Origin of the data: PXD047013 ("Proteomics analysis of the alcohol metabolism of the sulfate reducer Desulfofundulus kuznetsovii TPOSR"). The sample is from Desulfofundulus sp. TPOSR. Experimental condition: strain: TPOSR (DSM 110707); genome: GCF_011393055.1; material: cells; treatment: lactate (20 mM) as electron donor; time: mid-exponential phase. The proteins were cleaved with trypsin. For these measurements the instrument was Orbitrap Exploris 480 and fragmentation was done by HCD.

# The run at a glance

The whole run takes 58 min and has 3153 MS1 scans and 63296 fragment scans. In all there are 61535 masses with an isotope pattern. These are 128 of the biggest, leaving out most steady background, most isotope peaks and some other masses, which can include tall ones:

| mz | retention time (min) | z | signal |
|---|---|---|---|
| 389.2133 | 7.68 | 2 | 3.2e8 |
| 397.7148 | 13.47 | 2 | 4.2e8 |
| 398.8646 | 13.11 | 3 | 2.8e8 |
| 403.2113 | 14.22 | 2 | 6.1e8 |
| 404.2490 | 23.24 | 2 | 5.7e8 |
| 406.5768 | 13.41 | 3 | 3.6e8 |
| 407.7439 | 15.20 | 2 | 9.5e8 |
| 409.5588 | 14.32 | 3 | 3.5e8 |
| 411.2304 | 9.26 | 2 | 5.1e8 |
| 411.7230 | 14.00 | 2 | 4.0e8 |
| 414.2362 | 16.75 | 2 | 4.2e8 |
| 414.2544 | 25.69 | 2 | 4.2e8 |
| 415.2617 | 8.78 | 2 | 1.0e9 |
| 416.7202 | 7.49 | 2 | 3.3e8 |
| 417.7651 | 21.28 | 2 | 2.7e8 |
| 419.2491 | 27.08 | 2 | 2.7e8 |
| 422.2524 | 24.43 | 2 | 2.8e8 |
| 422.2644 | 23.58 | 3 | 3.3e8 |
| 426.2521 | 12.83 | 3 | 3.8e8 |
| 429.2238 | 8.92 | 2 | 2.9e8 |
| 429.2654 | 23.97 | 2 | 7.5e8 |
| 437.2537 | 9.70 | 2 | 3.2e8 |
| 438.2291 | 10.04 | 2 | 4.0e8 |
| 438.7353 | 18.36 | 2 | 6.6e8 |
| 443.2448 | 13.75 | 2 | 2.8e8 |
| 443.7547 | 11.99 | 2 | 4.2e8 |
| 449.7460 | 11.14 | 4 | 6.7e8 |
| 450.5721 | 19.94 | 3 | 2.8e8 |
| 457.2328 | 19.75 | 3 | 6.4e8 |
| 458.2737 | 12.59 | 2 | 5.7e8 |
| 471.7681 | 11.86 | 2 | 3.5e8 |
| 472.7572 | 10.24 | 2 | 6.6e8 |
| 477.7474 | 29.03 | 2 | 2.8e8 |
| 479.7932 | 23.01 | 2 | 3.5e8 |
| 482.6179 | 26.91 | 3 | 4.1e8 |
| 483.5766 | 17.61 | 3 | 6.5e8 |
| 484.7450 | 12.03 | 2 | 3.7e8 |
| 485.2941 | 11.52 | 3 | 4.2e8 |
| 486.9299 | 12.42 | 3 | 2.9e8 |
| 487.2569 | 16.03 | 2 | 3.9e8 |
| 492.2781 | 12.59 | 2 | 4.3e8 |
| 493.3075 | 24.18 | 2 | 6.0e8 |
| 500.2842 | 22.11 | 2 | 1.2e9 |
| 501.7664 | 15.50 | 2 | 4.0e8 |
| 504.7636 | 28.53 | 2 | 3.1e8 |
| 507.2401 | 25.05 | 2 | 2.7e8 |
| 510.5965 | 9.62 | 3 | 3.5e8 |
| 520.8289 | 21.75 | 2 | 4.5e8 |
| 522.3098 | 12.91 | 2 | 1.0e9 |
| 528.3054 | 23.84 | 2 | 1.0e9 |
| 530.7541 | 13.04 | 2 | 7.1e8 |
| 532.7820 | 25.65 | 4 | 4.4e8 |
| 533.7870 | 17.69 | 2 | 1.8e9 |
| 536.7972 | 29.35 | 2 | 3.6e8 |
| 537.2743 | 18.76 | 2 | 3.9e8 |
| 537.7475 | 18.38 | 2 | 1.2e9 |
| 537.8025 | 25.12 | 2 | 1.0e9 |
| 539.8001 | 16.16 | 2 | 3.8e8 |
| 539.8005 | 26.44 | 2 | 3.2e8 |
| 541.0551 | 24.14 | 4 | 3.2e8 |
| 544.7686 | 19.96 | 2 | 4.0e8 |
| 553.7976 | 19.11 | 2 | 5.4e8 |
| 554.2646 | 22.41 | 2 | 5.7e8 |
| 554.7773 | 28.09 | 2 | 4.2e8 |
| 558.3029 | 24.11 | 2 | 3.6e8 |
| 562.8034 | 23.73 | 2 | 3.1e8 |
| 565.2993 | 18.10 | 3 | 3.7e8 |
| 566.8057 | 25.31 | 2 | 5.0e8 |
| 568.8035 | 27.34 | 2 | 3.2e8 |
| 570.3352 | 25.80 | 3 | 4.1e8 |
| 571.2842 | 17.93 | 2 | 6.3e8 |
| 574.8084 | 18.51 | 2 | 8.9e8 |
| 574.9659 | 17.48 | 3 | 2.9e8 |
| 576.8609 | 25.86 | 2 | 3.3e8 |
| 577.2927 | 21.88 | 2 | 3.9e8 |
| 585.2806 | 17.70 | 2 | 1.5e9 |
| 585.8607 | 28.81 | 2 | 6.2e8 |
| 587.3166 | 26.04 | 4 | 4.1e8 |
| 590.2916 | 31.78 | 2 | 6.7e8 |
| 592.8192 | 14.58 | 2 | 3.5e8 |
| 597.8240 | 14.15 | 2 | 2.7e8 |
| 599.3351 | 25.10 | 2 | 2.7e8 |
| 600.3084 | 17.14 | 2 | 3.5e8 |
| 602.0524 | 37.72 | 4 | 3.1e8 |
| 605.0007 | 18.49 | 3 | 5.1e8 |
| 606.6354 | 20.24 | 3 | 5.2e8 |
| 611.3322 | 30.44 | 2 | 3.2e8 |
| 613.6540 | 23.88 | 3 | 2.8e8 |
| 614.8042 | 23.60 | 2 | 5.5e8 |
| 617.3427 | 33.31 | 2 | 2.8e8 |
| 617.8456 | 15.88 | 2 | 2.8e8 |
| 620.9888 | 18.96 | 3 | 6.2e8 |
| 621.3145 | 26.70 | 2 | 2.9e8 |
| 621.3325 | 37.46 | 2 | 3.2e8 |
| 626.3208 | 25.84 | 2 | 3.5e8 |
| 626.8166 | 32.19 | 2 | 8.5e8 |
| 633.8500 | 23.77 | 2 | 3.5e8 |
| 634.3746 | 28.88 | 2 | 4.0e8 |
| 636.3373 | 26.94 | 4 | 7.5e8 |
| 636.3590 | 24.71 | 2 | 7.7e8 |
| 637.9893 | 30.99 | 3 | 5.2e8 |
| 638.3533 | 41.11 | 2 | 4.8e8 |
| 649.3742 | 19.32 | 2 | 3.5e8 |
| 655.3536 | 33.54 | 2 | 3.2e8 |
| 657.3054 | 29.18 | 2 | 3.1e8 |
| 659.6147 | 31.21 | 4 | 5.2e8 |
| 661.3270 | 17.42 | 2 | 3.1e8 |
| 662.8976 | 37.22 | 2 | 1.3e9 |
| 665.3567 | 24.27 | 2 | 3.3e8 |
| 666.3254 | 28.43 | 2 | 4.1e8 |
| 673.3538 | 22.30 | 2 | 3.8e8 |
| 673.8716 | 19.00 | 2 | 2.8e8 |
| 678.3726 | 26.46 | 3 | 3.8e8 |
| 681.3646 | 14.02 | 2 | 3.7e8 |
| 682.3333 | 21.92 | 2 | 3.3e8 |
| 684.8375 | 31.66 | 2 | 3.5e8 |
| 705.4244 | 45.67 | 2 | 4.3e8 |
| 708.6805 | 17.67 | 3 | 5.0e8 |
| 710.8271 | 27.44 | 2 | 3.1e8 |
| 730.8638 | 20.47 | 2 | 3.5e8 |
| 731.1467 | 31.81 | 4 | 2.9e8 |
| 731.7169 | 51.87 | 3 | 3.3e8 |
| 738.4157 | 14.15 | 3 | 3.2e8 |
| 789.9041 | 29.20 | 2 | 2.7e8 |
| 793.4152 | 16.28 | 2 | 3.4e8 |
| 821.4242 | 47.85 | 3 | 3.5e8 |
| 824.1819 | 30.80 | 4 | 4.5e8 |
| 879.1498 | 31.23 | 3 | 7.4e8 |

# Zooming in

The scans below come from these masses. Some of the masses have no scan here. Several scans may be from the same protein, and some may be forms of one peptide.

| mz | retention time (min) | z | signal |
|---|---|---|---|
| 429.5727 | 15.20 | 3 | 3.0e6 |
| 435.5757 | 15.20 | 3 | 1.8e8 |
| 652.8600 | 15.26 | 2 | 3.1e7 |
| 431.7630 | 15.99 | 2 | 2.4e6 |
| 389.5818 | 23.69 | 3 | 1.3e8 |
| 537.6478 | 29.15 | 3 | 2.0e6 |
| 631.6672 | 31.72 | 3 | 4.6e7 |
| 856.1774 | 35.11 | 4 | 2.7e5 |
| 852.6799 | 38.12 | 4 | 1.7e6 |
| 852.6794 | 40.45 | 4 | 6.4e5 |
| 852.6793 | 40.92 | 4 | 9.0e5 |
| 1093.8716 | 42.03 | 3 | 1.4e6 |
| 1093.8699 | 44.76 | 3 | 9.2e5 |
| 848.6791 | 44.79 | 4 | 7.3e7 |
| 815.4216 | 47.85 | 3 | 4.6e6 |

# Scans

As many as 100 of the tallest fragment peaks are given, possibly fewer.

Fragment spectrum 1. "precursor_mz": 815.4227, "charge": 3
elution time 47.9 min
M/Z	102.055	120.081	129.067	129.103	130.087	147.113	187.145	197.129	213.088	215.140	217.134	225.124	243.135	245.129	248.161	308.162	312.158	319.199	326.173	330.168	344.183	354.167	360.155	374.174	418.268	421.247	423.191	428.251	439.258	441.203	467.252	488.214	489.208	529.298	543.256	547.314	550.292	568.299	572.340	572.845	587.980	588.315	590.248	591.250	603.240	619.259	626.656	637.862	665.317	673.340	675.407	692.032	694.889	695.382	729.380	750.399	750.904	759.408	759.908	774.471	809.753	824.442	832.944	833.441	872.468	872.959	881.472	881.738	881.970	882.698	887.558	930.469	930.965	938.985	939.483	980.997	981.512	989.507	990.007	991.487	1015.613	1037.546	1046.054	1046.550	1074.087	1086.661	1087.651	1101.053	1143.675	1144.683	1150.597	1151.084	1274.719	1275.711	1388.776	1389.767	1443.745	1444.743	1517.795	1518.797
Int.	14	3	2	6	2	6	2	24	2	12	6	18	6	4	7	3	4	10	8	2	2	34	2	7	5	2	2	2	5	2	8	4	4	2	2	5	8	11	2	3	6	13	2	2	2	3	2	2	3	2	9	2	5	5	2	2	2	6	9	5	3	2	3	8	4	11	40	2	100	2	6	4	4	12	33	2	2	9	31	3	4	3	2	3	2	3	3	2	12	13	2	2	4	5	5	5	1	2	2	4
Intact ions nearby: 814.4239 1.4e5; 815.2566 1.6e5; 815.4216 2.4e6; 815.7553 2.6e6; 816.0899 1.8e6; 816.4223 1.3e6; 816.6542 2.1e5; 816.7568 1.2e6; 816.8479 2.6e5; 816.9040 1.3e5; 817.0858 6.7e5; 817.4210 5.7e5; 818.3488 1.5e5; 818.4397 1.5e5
Labelled peaks: 354.167 = b3-H2O+; 225.124 = b2-H2O+; 102.055 = a1+; 1144.683 = y11+ 13C; 215.140 = a2+; 1143.675 = y11+; 568.299 = b5-H2O+; 319.199 = y3+; 759.908 = y14++ 13C; 675.407 = y6+; 467.252 = b4-H2O+; 248.161 = y2+; 759.408 = y14++; 243.135 = b2+; 887.558 = y8+; 147.113 = y1+; 129.103 = y1-H2O+; 1389.767 = y13+ 13C; 547.314 = y5+; 418.268 = y4+; 1388.776 = y13+; 694.889 = y13++; 774.471 = y7+; 312.158 = internal-LTD-H2O; 1274.719 = y12+; 1015.613 = y9+; 1518.797 = y14+ 13C; 872.468 = y16++; 809.753 = precursor-NH3+++; 572.845 = y11++ 13C; 1086.661 = y10+; 330.168 = internal-LTD; 1517.795 = y14+; 130.087 = y1-NH3+; 750.904 = y14-NH3++; 572.340 = y11++; 344.183 = a3+; 529.298 = y5-H2O+; 750.399 = y14-H2O++; 637.862 = y12++; 428.251 = internal-KEVA
Candidate: EIELTDP[Oxidation]LENMGAQLVKEVATK [90%]
Protein: a variant or close relative of Chaperonin GroEL (groEL, A0A1M6E6S5, Desulfofundulus thermosubterraneus)

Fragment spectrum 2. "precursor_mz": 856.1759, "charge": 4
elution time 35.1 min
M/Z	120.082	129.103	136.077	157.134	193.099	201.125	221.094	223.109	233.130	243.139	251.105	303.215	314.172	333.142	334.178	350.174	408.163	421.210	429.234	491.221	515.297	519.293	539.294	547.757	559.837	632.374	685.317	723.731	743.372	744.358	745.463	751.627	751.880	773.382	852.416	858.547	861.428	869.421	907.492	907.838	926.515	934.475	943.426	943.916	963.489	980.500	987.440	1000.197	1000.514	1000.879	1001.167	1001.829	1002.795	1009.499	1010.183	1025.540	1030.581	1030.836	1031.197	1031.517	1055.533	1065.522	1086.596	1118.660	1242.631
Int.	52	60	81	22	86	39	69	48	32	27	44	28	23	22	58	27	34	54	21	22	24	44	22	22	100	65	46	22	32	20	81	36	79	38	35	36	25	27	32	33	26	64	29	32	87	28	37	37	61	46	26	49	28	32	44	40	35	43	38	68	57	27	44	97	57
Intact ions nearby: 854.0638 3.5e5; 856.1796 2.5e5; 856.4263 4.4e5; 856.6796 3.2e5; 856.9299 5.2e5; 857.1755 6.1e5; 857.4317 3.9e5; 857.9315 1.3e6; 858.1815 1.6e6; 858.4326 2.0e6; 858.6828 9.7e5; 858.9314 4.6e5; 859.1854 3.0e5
Labelled peaks: 559.837 = y9++; 1118.660 = y9+; 193.099 = a2+; 136.077 = imm Y; 745.463 = y6+; 221.094 = b2+; 632.374 = y5+; 129.103 = y1-H2O+; 334.178 = b3+; 421.210 = b4+; 519.293 = y4+; 858.547 = y7+; 303.215 = y2+; 1001.167 = y25+++
Candidate: GYISPYMITDTDK[Acetyl]M[Oxidation]EANLSDPYILITDRK [55%] / GYISPYM[Oxidation]ITDTDK[Acetyl]MEANLSDPYILITDRK [35%]
Same sequence; the site is what is uncertain.
Protein: a variant or close relative of Chaperonin GroEL (groEL, A0A1M6E6S5, Desulfofundulus thermosubterraneus)

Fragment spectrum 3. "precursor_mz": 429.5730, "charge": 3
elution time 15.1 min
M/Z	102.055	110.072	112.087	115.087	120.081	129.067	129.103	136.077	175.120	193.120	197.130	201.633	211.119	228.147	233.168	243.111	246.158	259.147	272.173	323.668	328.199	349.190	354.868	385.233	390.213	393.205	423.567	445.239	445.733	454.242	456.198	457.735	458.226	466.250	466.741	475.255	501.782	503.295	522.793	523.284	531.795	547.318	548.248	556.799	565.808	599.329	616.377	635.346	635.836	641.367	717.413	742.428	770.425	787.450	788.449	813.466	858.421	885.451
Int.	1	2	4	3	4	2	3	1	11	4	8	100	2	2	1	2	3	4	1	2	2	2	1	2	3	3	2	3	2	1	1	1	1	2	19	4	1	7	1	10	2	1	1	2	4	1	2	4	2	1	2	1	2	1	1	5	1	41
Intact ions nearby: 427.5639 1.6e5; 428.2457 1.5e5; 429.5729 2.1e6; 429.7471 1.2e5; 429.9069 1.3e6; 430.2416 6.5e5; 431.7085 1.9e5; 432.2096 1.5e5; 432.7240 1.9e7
Labelled peaks: 201.633 = y3++; 885.451 = b7+; 466.741 = y7-NH3++; 175.120 = y1+; 523.284 = y8-NH3++; 197.130 = a2+; 193.120 = y3-NH3++; 475.255 = y7++; 112.087 = imm R-NH3; 259.147 = y4++; 120.081 = imm F; 393.205 = y6-NH3++; 385.233 = y3-NH3+; 531.795 = y8++; 466.250 = y7-H2O++; 423.567 = precursor-H2O+++; 323.668 = y5++; 556.799 = b9++; 770.425 = b6+; 228.147 = internal-AR; 548.248 = internal-FRED; 742.428 = a6+; 102.055 = imm E; 522.793 = y8-H2O++; 354.868 = y8+++
Candidate: [Glu->pyro-Glu]-EIIFREDARR [70%]
Protein: Chaperonin GroEL (groEL, A0A1M6E6S5, Desulfofundulus thermosubterraneus), if the peptide is right

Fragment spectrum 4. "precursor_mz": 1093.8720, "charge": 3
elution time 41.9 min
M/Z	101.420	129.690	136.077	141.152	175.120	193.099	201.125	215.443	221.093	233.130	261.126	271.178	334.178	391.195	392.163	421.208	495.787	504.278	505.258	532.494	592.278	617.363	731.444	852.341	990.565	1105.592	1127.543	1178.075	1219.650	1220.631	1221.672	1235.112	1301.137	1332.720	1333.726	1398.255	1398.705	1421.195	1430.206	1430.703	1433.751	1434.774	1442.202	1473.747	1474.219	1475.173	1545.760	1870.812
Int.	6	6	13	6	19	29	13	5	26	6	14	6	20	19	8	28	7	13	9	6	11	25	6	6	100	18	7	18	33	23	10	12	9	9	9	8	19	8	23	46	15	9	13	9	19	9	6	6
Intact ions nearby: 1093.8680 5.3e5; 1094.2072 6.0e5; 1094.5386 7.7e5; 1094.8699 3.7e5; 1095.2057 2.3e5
Labelled peaks: no assignments
Candidate: no reliable match

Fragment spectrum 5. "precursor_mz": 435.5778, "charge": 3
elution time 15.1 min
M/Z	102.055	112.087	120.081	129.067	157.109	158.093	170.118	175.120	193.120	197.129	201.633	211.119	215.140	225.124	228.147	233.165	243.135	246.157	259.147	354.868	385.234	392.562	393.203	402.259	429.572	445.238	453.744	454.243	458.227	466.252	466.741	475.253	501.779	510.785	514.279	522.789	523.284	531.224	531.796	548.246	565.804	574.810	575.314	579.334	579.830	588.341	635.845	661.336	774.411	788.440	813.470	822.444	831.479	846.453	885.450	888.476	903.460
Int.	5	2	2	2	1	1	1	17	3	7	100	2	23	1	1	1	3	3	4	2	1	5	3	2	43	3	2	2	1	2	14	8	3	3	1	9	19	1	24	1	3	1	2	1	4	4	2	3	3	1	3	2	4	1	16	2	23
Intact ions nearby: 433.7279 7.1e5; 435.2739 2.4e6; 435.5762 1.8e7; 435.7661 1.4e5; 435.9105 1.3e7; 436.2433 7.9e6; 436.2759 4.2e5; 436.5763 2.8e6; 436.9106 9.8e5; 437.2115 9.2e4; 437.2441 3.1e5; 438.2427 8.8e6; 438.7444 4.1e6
Labelled peaks: 201.633 = y3++; 429.572 = precursor-H2O+++; 531.796 = y8++; 215.140 = a2+; 903.460 = b7+; 523.284 = y8-NH3++; 175.120 = y1+; 885.450 = b7-H2O+; 466.741 = y7-NH3++; 522.789 = y8-H2O++; 475.253 = y7++; 392.562 = y9+++; 102.055 = a1+; 259.147 = y4++; 579.830 = y9-NH3++; 588.341 = y9++; 193.120 = y3-NH3++; 243.135 = b2+; 393.203 = y6-NH3++; 565.804 = b9++; 112.087 = imm R-NH3; 120.081 = imm F; 466.252 = y7-H2O++; 354.868 = y8+++; 402.259 = y3+; 228.147 = internal-AR; 225.124 = b2-H2O+; 788.440 = b6+; 157.109 = y1-H2O+; 385.234 = y3-NH3+; 579.334 = y9-H2O++; 548.246 = internal-FRED; 158.093 = y1-NH3+
Candidate: EIIFREDARR [99%]
Protein: Chaperonin GroEL (groEL, A0A1M6E6S5, Desulfofundulus thermosubterraneus)

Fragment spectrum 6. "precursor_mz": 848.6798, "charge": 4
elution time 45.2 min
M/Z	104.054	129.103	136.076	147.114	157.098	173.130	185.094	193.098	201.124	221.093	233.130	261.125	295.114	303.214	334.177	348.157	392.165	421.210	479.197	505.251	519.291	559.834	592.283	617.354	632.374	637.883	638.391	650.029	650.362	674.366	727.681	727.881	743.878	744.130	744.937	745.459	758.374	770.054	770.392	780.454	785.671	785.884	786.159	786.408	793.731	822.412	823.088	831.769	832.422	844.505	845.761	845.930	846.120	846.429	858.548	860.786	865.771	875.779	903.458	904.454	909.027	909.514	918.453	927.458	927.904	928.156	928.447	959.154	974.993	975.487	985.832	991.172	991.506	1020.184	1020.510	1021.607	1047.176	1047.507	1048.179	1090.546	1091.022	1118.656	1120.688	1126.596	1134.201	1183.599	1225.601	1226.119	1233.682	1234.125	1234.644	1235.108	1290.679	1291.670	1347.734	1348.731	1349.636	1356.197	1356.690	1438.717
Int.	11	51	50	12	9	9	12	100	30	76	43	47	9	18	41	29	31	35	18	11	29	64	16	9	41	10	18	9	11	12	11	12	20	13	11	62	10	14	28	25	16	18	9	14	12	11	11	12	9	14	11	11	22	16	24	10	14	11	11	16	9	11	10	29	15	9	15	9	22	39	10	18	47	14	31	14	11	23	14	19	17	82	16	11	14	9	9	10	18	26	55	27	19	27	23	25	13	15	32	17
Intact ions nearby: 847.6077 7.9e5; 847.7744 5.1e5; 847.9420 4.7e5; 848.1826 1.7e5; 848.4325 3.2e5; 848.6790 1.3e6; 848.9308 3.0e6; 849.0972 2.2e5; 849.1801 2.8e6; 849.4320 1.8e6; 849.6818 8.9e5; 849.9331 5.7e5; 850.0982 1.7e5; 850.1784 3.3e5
Labelled peaks: no assignments
Candidate: no reliable match

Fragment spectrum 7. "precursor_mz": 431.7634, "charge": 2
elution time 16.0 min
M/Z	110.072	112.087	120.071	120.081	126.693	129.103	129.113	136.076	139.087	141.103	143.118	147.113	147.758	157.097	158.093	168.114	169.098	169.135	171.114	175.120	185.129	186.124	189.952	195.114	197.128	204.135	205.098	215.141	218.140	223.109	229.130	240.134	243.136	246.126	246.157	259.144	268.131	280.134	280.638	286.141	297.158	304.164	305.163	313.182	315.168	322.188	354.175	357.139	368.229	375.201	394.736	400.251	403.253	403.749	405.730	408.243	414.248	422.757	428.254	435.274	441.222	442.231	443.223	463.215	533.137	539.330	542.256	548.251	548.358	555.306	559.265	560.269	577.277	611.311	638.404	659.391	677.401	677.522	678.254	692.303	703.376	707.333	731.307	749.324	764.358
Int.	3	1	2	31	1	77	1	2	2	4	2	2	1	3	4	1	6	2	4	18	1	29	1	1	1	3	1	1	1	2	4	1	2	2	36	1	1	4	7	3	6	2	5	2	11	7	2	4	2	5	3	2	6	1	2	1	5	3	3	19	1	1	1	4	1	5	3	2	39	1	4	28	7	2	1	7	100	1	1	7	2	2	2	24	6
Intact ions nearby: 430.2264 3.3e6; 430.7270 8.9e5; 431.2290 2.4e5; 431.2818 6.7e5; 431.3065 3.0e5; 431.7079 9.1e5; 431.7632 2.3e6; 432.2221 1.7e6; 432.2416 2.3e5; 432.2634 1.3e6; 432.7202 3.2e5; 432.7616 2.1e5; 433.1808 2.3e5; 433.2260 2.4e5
Labelled peaks: 677.401 = y5+; 548.358 = y4+; 120.081 = imm F; 186.124 = b2+; 435.274 = y3+; 175.120 = y1+; 315.168 = b3+; 659.391 = y5-H2O+; 322.188 = y2+; 169.098 = b2-NH3+; 403.253 = y6++; 297.158 = b3-H2O+; 305.163 = y2-NH3+; 158.093 = y1-NH3+; 422.757 = precursor-H2O++; 394.736 = y6-NH3++; 428.254 = b4+; 243.136 = internal-EI; 215.141 = internal-EI-CO; 168.114 = b2-H2O+; 112.087 = imm R-NH3; 129.113 = imm R
Candidate: GKEIIFR [99%]
Protein: Chaperonin GroEL (groEL, A0A1M6E6S5, Desulfofundulus thermosubterraneus)

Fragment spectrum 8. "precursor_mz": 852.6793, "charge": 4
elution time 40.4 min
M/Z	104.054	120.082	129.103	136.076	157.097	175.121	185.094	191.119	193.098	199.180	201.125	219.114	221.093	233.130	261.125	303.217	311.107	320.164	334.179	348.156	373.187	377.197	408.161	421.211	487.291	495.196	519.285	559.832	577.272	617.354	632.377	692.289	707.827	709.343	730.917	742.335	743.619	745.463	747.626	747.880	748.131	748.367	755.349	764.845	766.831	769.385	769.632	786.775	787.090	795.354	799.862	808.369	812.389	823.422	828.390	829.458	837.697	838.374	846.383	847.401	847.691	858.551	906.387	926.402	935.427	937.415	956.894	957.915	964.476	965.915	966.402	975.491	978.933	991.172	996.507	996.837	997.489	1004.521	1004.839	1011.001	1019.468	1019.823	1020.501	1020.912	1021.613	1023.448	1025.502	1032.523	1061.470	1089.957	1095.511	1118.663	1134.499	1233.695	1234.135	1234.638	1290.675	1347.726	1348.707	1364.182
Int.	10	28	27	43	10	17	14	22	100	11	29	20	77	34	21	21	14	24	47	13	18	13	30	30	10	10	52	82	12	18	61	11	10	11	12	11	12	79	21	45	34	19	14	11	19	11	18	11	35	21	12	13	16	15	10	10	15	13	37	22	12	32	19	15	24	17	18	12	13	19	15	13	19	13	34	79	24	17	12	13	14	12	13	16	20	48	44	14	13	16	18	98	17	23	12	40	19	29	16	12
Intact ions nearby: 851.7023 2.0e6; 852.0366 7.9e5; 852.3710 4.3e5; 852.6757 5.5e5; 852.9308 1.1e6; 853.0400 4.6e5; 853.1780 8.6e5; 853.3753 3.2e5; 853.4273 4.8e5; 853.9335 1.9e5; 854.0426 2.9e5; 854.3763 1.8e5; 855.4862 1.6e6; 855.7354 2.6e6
Labelled peaks: no assignments
Candidate: unidentified

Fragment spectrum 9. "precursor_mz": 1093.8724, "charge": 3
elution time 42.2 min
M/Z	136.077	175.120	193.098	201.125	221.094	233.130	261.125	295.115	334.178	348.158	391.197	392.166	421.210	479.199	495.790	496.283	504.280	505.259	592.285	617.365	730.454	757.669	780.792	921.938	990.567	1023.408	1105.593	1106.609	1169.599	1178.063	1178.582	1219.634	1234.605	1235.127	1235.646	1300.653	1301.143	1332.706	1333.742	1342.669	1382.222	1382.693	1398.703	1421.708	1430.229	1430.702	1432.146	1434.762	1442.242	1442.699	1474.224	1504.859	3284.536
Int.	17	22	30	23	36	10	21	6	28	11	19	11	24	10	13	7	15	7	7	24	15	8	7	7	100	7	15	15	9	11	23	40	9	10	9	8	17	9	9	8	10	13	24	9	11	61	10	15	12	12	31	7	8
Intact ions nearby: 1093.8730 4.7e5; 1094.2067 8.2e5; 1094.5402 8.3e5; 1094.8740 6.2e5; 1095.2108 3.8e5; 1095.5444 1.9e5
Labelled peaks: no assignments
Candidate: none found

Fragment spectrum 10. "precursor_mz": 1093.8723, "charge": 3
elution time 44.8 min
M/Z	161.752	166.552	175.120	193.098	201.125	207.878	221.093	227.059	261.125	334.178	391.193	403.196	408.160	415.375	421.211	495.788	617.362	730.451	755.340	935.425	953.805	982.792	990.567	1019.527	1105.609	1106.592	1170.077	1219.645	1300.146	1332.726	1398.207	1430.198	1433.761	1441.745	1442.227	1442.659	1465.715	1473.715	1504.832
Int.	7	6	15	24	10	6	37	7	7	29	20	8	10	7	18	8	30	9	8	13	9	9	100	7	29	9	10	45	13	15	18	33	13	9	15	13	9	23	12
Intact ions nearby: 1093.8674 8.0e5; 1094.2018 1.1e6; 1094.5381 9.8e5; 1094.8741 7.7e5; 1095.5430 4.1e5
Labelled peaks: no assignments
Candidate: none found

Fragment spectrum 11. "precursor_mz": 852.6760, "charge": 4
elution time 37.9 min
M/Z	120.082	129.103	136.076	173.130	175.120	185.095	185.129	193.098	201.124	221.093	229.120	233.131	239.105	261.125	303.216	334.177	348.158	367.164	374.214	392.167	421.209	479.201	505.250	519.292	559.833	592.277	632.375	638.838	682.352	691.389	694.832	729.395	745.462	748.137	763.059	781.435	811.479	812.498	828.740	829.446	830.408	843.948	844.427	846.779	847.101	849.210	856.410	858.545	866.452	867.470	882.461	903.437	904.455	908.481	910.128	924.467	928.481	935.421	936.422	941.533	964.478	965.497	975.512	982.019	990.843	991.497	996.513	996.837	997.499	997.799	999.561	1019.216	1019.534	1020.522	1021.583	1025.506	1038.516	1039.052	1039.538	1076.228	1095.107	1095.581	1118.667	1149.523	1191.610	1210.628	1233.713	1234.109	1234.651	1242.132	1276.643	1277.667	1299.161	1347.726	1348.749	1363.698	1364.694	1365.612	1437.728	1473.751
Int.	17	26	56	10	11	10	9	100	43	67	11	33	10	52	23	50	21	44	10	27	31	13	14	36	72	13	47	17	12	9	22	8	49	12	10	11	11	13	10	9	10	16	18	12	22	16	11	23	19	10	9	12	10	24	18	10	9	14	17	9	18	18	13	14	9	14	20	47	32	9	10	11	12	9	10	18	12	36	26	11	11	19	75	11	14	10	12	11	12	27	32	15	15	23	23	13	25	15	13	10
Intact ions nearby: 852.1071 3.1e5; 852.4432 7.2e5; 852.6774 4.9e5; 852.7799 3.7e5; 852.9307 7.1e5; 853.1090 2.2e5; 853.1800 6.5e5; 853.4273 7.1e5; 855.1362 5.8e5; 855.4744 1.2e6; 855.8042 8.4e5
Labelled peaks: no assignments
Candidate: no peptide assigned

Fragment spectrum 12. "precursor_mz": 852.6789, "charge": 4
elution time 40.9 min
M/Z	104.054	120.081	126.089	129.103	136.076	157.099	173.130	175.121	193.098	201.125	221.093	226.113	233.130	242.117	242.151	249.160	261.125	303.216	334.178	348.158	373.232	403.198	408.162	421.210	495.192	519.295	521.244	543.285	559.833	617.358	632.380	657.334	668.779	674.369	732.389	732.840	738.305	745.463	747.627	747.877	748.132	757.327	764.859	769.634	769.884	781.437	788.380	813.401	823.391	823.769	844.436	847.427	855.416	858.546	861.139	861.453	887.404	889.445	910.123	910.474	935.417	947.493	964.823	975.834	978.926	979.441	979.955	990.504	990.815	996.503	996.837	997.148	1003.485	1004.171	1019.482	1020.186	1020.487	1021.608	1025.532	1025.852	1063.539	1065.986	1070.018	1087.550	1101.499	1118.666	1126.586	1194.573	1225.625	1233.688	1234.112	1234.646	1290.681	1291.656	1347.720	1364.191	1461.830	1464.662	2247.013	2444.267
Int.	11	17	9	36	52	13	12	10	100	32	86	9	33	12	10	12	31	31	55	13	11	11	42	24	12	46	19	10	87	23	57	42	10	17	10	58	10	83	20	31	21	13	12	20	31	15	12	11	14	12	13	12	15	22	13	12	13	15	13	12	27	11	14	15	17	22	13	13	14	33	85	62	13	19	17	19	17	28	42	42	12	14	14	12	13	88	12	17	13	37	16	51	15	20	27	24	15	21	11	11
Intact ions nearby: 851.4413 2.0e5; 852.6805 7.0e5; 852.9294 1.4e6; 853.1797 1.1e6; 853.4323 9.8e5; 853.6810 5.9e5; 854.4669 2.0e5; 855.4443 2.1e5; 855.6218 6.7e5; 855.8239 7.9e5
Labelled peaks: no assignments
Candidate: not identified

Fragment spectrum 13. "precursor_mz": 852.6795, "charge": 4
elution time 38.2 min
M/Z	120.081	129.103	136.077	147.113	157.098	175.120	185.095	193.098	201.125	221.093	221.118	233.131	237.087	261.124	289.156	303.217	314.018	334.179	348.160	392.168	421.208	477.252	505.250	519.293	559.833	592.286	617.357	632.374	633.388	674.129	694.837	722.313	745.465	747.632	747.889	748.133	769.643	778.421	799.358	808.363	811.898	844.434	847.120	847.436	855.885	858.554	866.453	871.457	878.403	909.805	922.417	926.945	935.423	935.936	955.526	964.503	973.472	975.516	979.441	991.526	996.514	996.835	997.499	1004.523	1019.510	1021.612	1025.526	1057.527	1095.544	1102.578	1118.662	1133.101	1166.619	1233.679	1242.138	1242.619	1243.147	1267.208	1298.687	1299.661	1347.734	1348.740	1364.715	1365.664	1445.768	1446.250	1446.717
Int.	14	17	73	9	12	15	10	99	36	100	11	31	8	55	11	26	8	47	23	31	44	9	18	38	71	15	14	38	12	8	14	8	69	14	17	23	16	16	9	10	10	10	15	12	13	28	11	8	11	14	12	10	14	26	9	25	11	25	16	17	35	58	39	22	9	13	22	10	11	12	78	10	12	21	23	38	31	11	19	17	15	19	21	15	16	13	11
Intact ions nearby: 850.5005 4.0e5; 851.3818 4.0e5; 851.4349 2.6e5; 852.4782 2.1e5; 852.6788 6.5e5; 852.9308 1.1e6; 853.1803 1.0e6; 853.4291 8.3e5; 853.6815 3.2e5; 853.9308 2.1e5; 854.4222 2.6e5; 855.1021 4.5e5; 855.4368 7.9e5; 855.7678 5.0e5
Labelled peaks: no assignments
Candidate: no reliable match

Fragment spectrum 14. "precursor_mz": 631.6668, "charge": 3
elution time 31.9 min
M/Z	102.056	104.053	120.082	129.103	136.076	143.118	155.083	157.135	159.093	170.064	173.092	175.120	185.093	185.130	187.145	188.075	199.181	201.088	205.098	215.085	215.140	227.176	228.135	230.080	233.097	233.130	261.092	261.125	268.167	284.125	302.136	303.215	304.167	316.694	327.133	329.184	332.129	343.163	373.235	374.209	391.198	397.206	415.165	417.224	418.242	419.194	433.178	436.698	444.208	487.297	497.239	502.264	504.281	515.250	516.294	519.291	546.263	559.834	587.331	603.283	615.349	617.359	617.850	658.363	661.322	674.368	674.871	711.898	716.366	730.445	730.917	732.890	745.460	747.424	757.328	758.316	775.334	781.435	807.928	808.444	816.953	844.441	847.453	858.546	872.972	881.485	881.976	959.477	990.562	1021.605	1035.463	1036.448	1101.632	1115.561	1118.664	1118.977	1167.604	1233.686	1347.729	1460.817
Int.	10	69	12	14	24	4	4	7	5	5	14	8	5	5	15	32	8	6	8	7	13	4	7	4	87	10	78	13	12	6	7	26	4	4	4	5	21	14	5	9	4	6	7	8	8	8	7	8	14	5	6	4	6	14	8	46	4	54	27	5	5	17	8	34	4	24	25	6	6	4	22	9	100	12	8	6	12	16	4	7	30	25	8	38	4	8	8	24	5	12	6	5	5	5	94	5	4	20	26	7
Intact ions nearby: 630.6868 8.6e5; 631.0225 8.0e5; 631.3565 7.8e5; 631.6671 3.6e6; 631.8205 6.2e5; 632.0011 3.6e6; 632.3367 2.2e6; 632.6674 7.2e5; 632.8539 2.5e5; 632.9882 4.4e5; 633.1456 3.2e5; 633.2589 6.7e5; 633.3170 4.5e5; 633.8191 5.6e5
Labelled peaks: no assignments
Candidate: unknown

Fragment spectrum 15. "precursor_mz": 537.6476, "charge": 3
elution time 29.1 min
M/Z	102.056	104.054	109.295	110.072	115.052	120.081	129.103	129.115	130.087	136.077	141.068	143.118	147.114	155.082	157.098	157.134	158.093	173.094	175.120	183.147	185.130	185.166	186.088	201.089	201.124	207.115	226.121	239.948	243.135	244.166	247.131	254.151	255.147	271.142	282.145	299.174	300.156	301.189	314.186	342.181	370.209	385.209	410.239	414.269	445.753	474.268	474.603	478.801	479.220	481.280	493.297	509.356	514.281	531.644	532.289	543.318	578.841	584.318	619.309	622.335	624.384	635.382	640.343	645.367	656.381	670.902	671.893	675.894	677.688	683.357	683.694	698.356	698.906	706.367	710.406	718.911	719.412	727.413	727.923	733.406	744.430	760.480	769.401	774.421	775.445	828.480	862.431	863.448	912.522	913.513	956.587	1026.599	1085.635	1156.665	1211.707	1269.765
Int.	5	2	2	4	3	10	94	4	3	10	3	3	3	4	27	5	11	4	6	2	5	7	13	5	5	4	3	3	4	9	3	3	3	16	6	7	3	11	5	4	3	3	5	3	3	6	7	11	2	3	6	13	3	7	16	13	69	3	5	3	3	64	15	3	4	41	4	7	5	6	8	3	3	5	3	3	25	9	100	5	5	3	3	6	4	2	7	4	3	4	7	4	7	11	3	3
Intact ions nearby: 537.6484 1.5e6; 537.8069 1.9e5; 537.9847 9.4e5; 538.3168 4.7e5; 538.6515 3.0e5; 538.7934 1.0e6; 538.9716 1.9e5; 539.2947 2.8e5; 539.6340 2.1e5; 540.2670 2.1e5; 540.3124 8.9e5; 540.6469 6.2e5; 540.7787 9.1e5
Labelled peaks: no assignments
Candidate: unassigned

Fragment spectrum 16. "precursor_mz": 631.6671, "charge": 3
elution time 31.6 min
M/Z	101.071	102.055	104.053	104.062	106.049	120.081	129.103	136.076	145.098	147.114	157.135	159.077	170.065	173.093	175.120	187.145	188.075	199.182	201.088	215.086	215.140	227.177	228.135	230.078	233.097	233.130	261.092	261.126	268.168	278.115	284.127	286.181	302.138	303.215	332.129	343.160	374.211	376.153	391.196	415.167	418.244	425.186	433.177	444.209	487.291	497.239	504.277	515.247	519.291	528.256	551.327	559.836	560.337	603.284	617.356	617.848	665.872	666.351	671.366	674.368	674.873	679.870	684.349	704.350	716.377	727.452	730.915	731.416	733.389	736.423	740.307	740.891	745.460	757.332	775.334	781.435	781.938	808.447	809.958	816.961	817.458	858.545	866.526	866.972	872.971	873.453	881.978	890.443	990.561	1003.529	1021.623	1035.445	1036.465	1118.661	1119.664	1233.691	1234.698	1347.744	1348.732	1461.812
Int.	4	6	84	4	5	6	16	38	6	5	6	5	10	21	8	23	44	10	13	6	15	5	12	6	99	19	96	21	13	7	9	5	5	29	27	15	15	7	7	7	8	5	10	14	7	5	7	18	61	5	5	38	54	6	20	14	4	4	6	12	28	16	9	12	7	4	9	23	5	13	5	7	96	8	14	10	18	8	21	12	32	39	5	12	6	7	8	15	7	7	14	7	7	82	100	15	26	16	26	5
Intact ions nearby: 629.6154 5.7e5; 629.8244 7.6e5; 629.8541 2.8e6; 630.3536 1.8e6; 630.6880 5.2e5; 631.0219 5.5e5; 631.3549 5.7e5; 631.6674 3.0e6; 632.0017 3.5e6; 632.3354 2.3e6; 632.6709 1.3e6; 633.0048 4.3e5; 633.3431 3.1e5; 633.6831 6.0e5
Labelled peaks: no assignments
Candidate: no confident match

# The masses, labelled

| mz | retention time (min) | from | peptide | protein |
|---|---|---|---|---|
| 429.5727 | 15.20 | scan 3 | [Glu->pyro-Glu]-EIIFREDARR (uncertain) | groEL, if the peptide is right |
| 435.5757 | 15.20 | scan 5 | EIIFREDARR | groEL |
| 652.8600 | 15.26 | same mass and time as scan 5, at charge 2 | EIIFREDARR | groEL |
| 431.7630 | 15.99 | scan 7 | GKEIIFR | groEL |
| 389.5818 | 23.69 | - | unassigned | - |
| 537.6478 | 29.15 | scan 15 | unassigned | - |
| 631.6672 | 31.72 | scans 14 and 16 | unassigned | - |
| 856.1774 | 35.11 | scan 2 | GYISPYMITDTDK[Acetyl]M[Oxidation]EANLSDPYILITDRK (site uncertain) | a variant or close relative of groEL |
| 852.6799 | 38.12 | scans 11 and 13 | unassigned | - |
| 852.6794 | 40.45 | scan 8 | unassigned | - |
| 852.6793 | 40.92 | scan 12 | unassigned | - |
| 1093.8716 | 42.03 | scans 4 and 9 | unassigned | - |
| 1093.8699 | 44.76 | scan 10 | unassigned | - |
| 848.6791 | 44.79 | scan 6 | unassigned | - |
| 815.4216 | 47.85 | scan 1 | EIELTDP[Oxidation]LENMGAQLVKEVATK | a variant or close relative of groEL |

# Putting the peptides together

- Scans 1, 2, 5 and 7: 4 peptides of Chaperonin GroEL (groEL, A0A1M6E6S5, Desulfofundulus thermosubterraneus) or of its close relatives. Scan 3 may belong here too.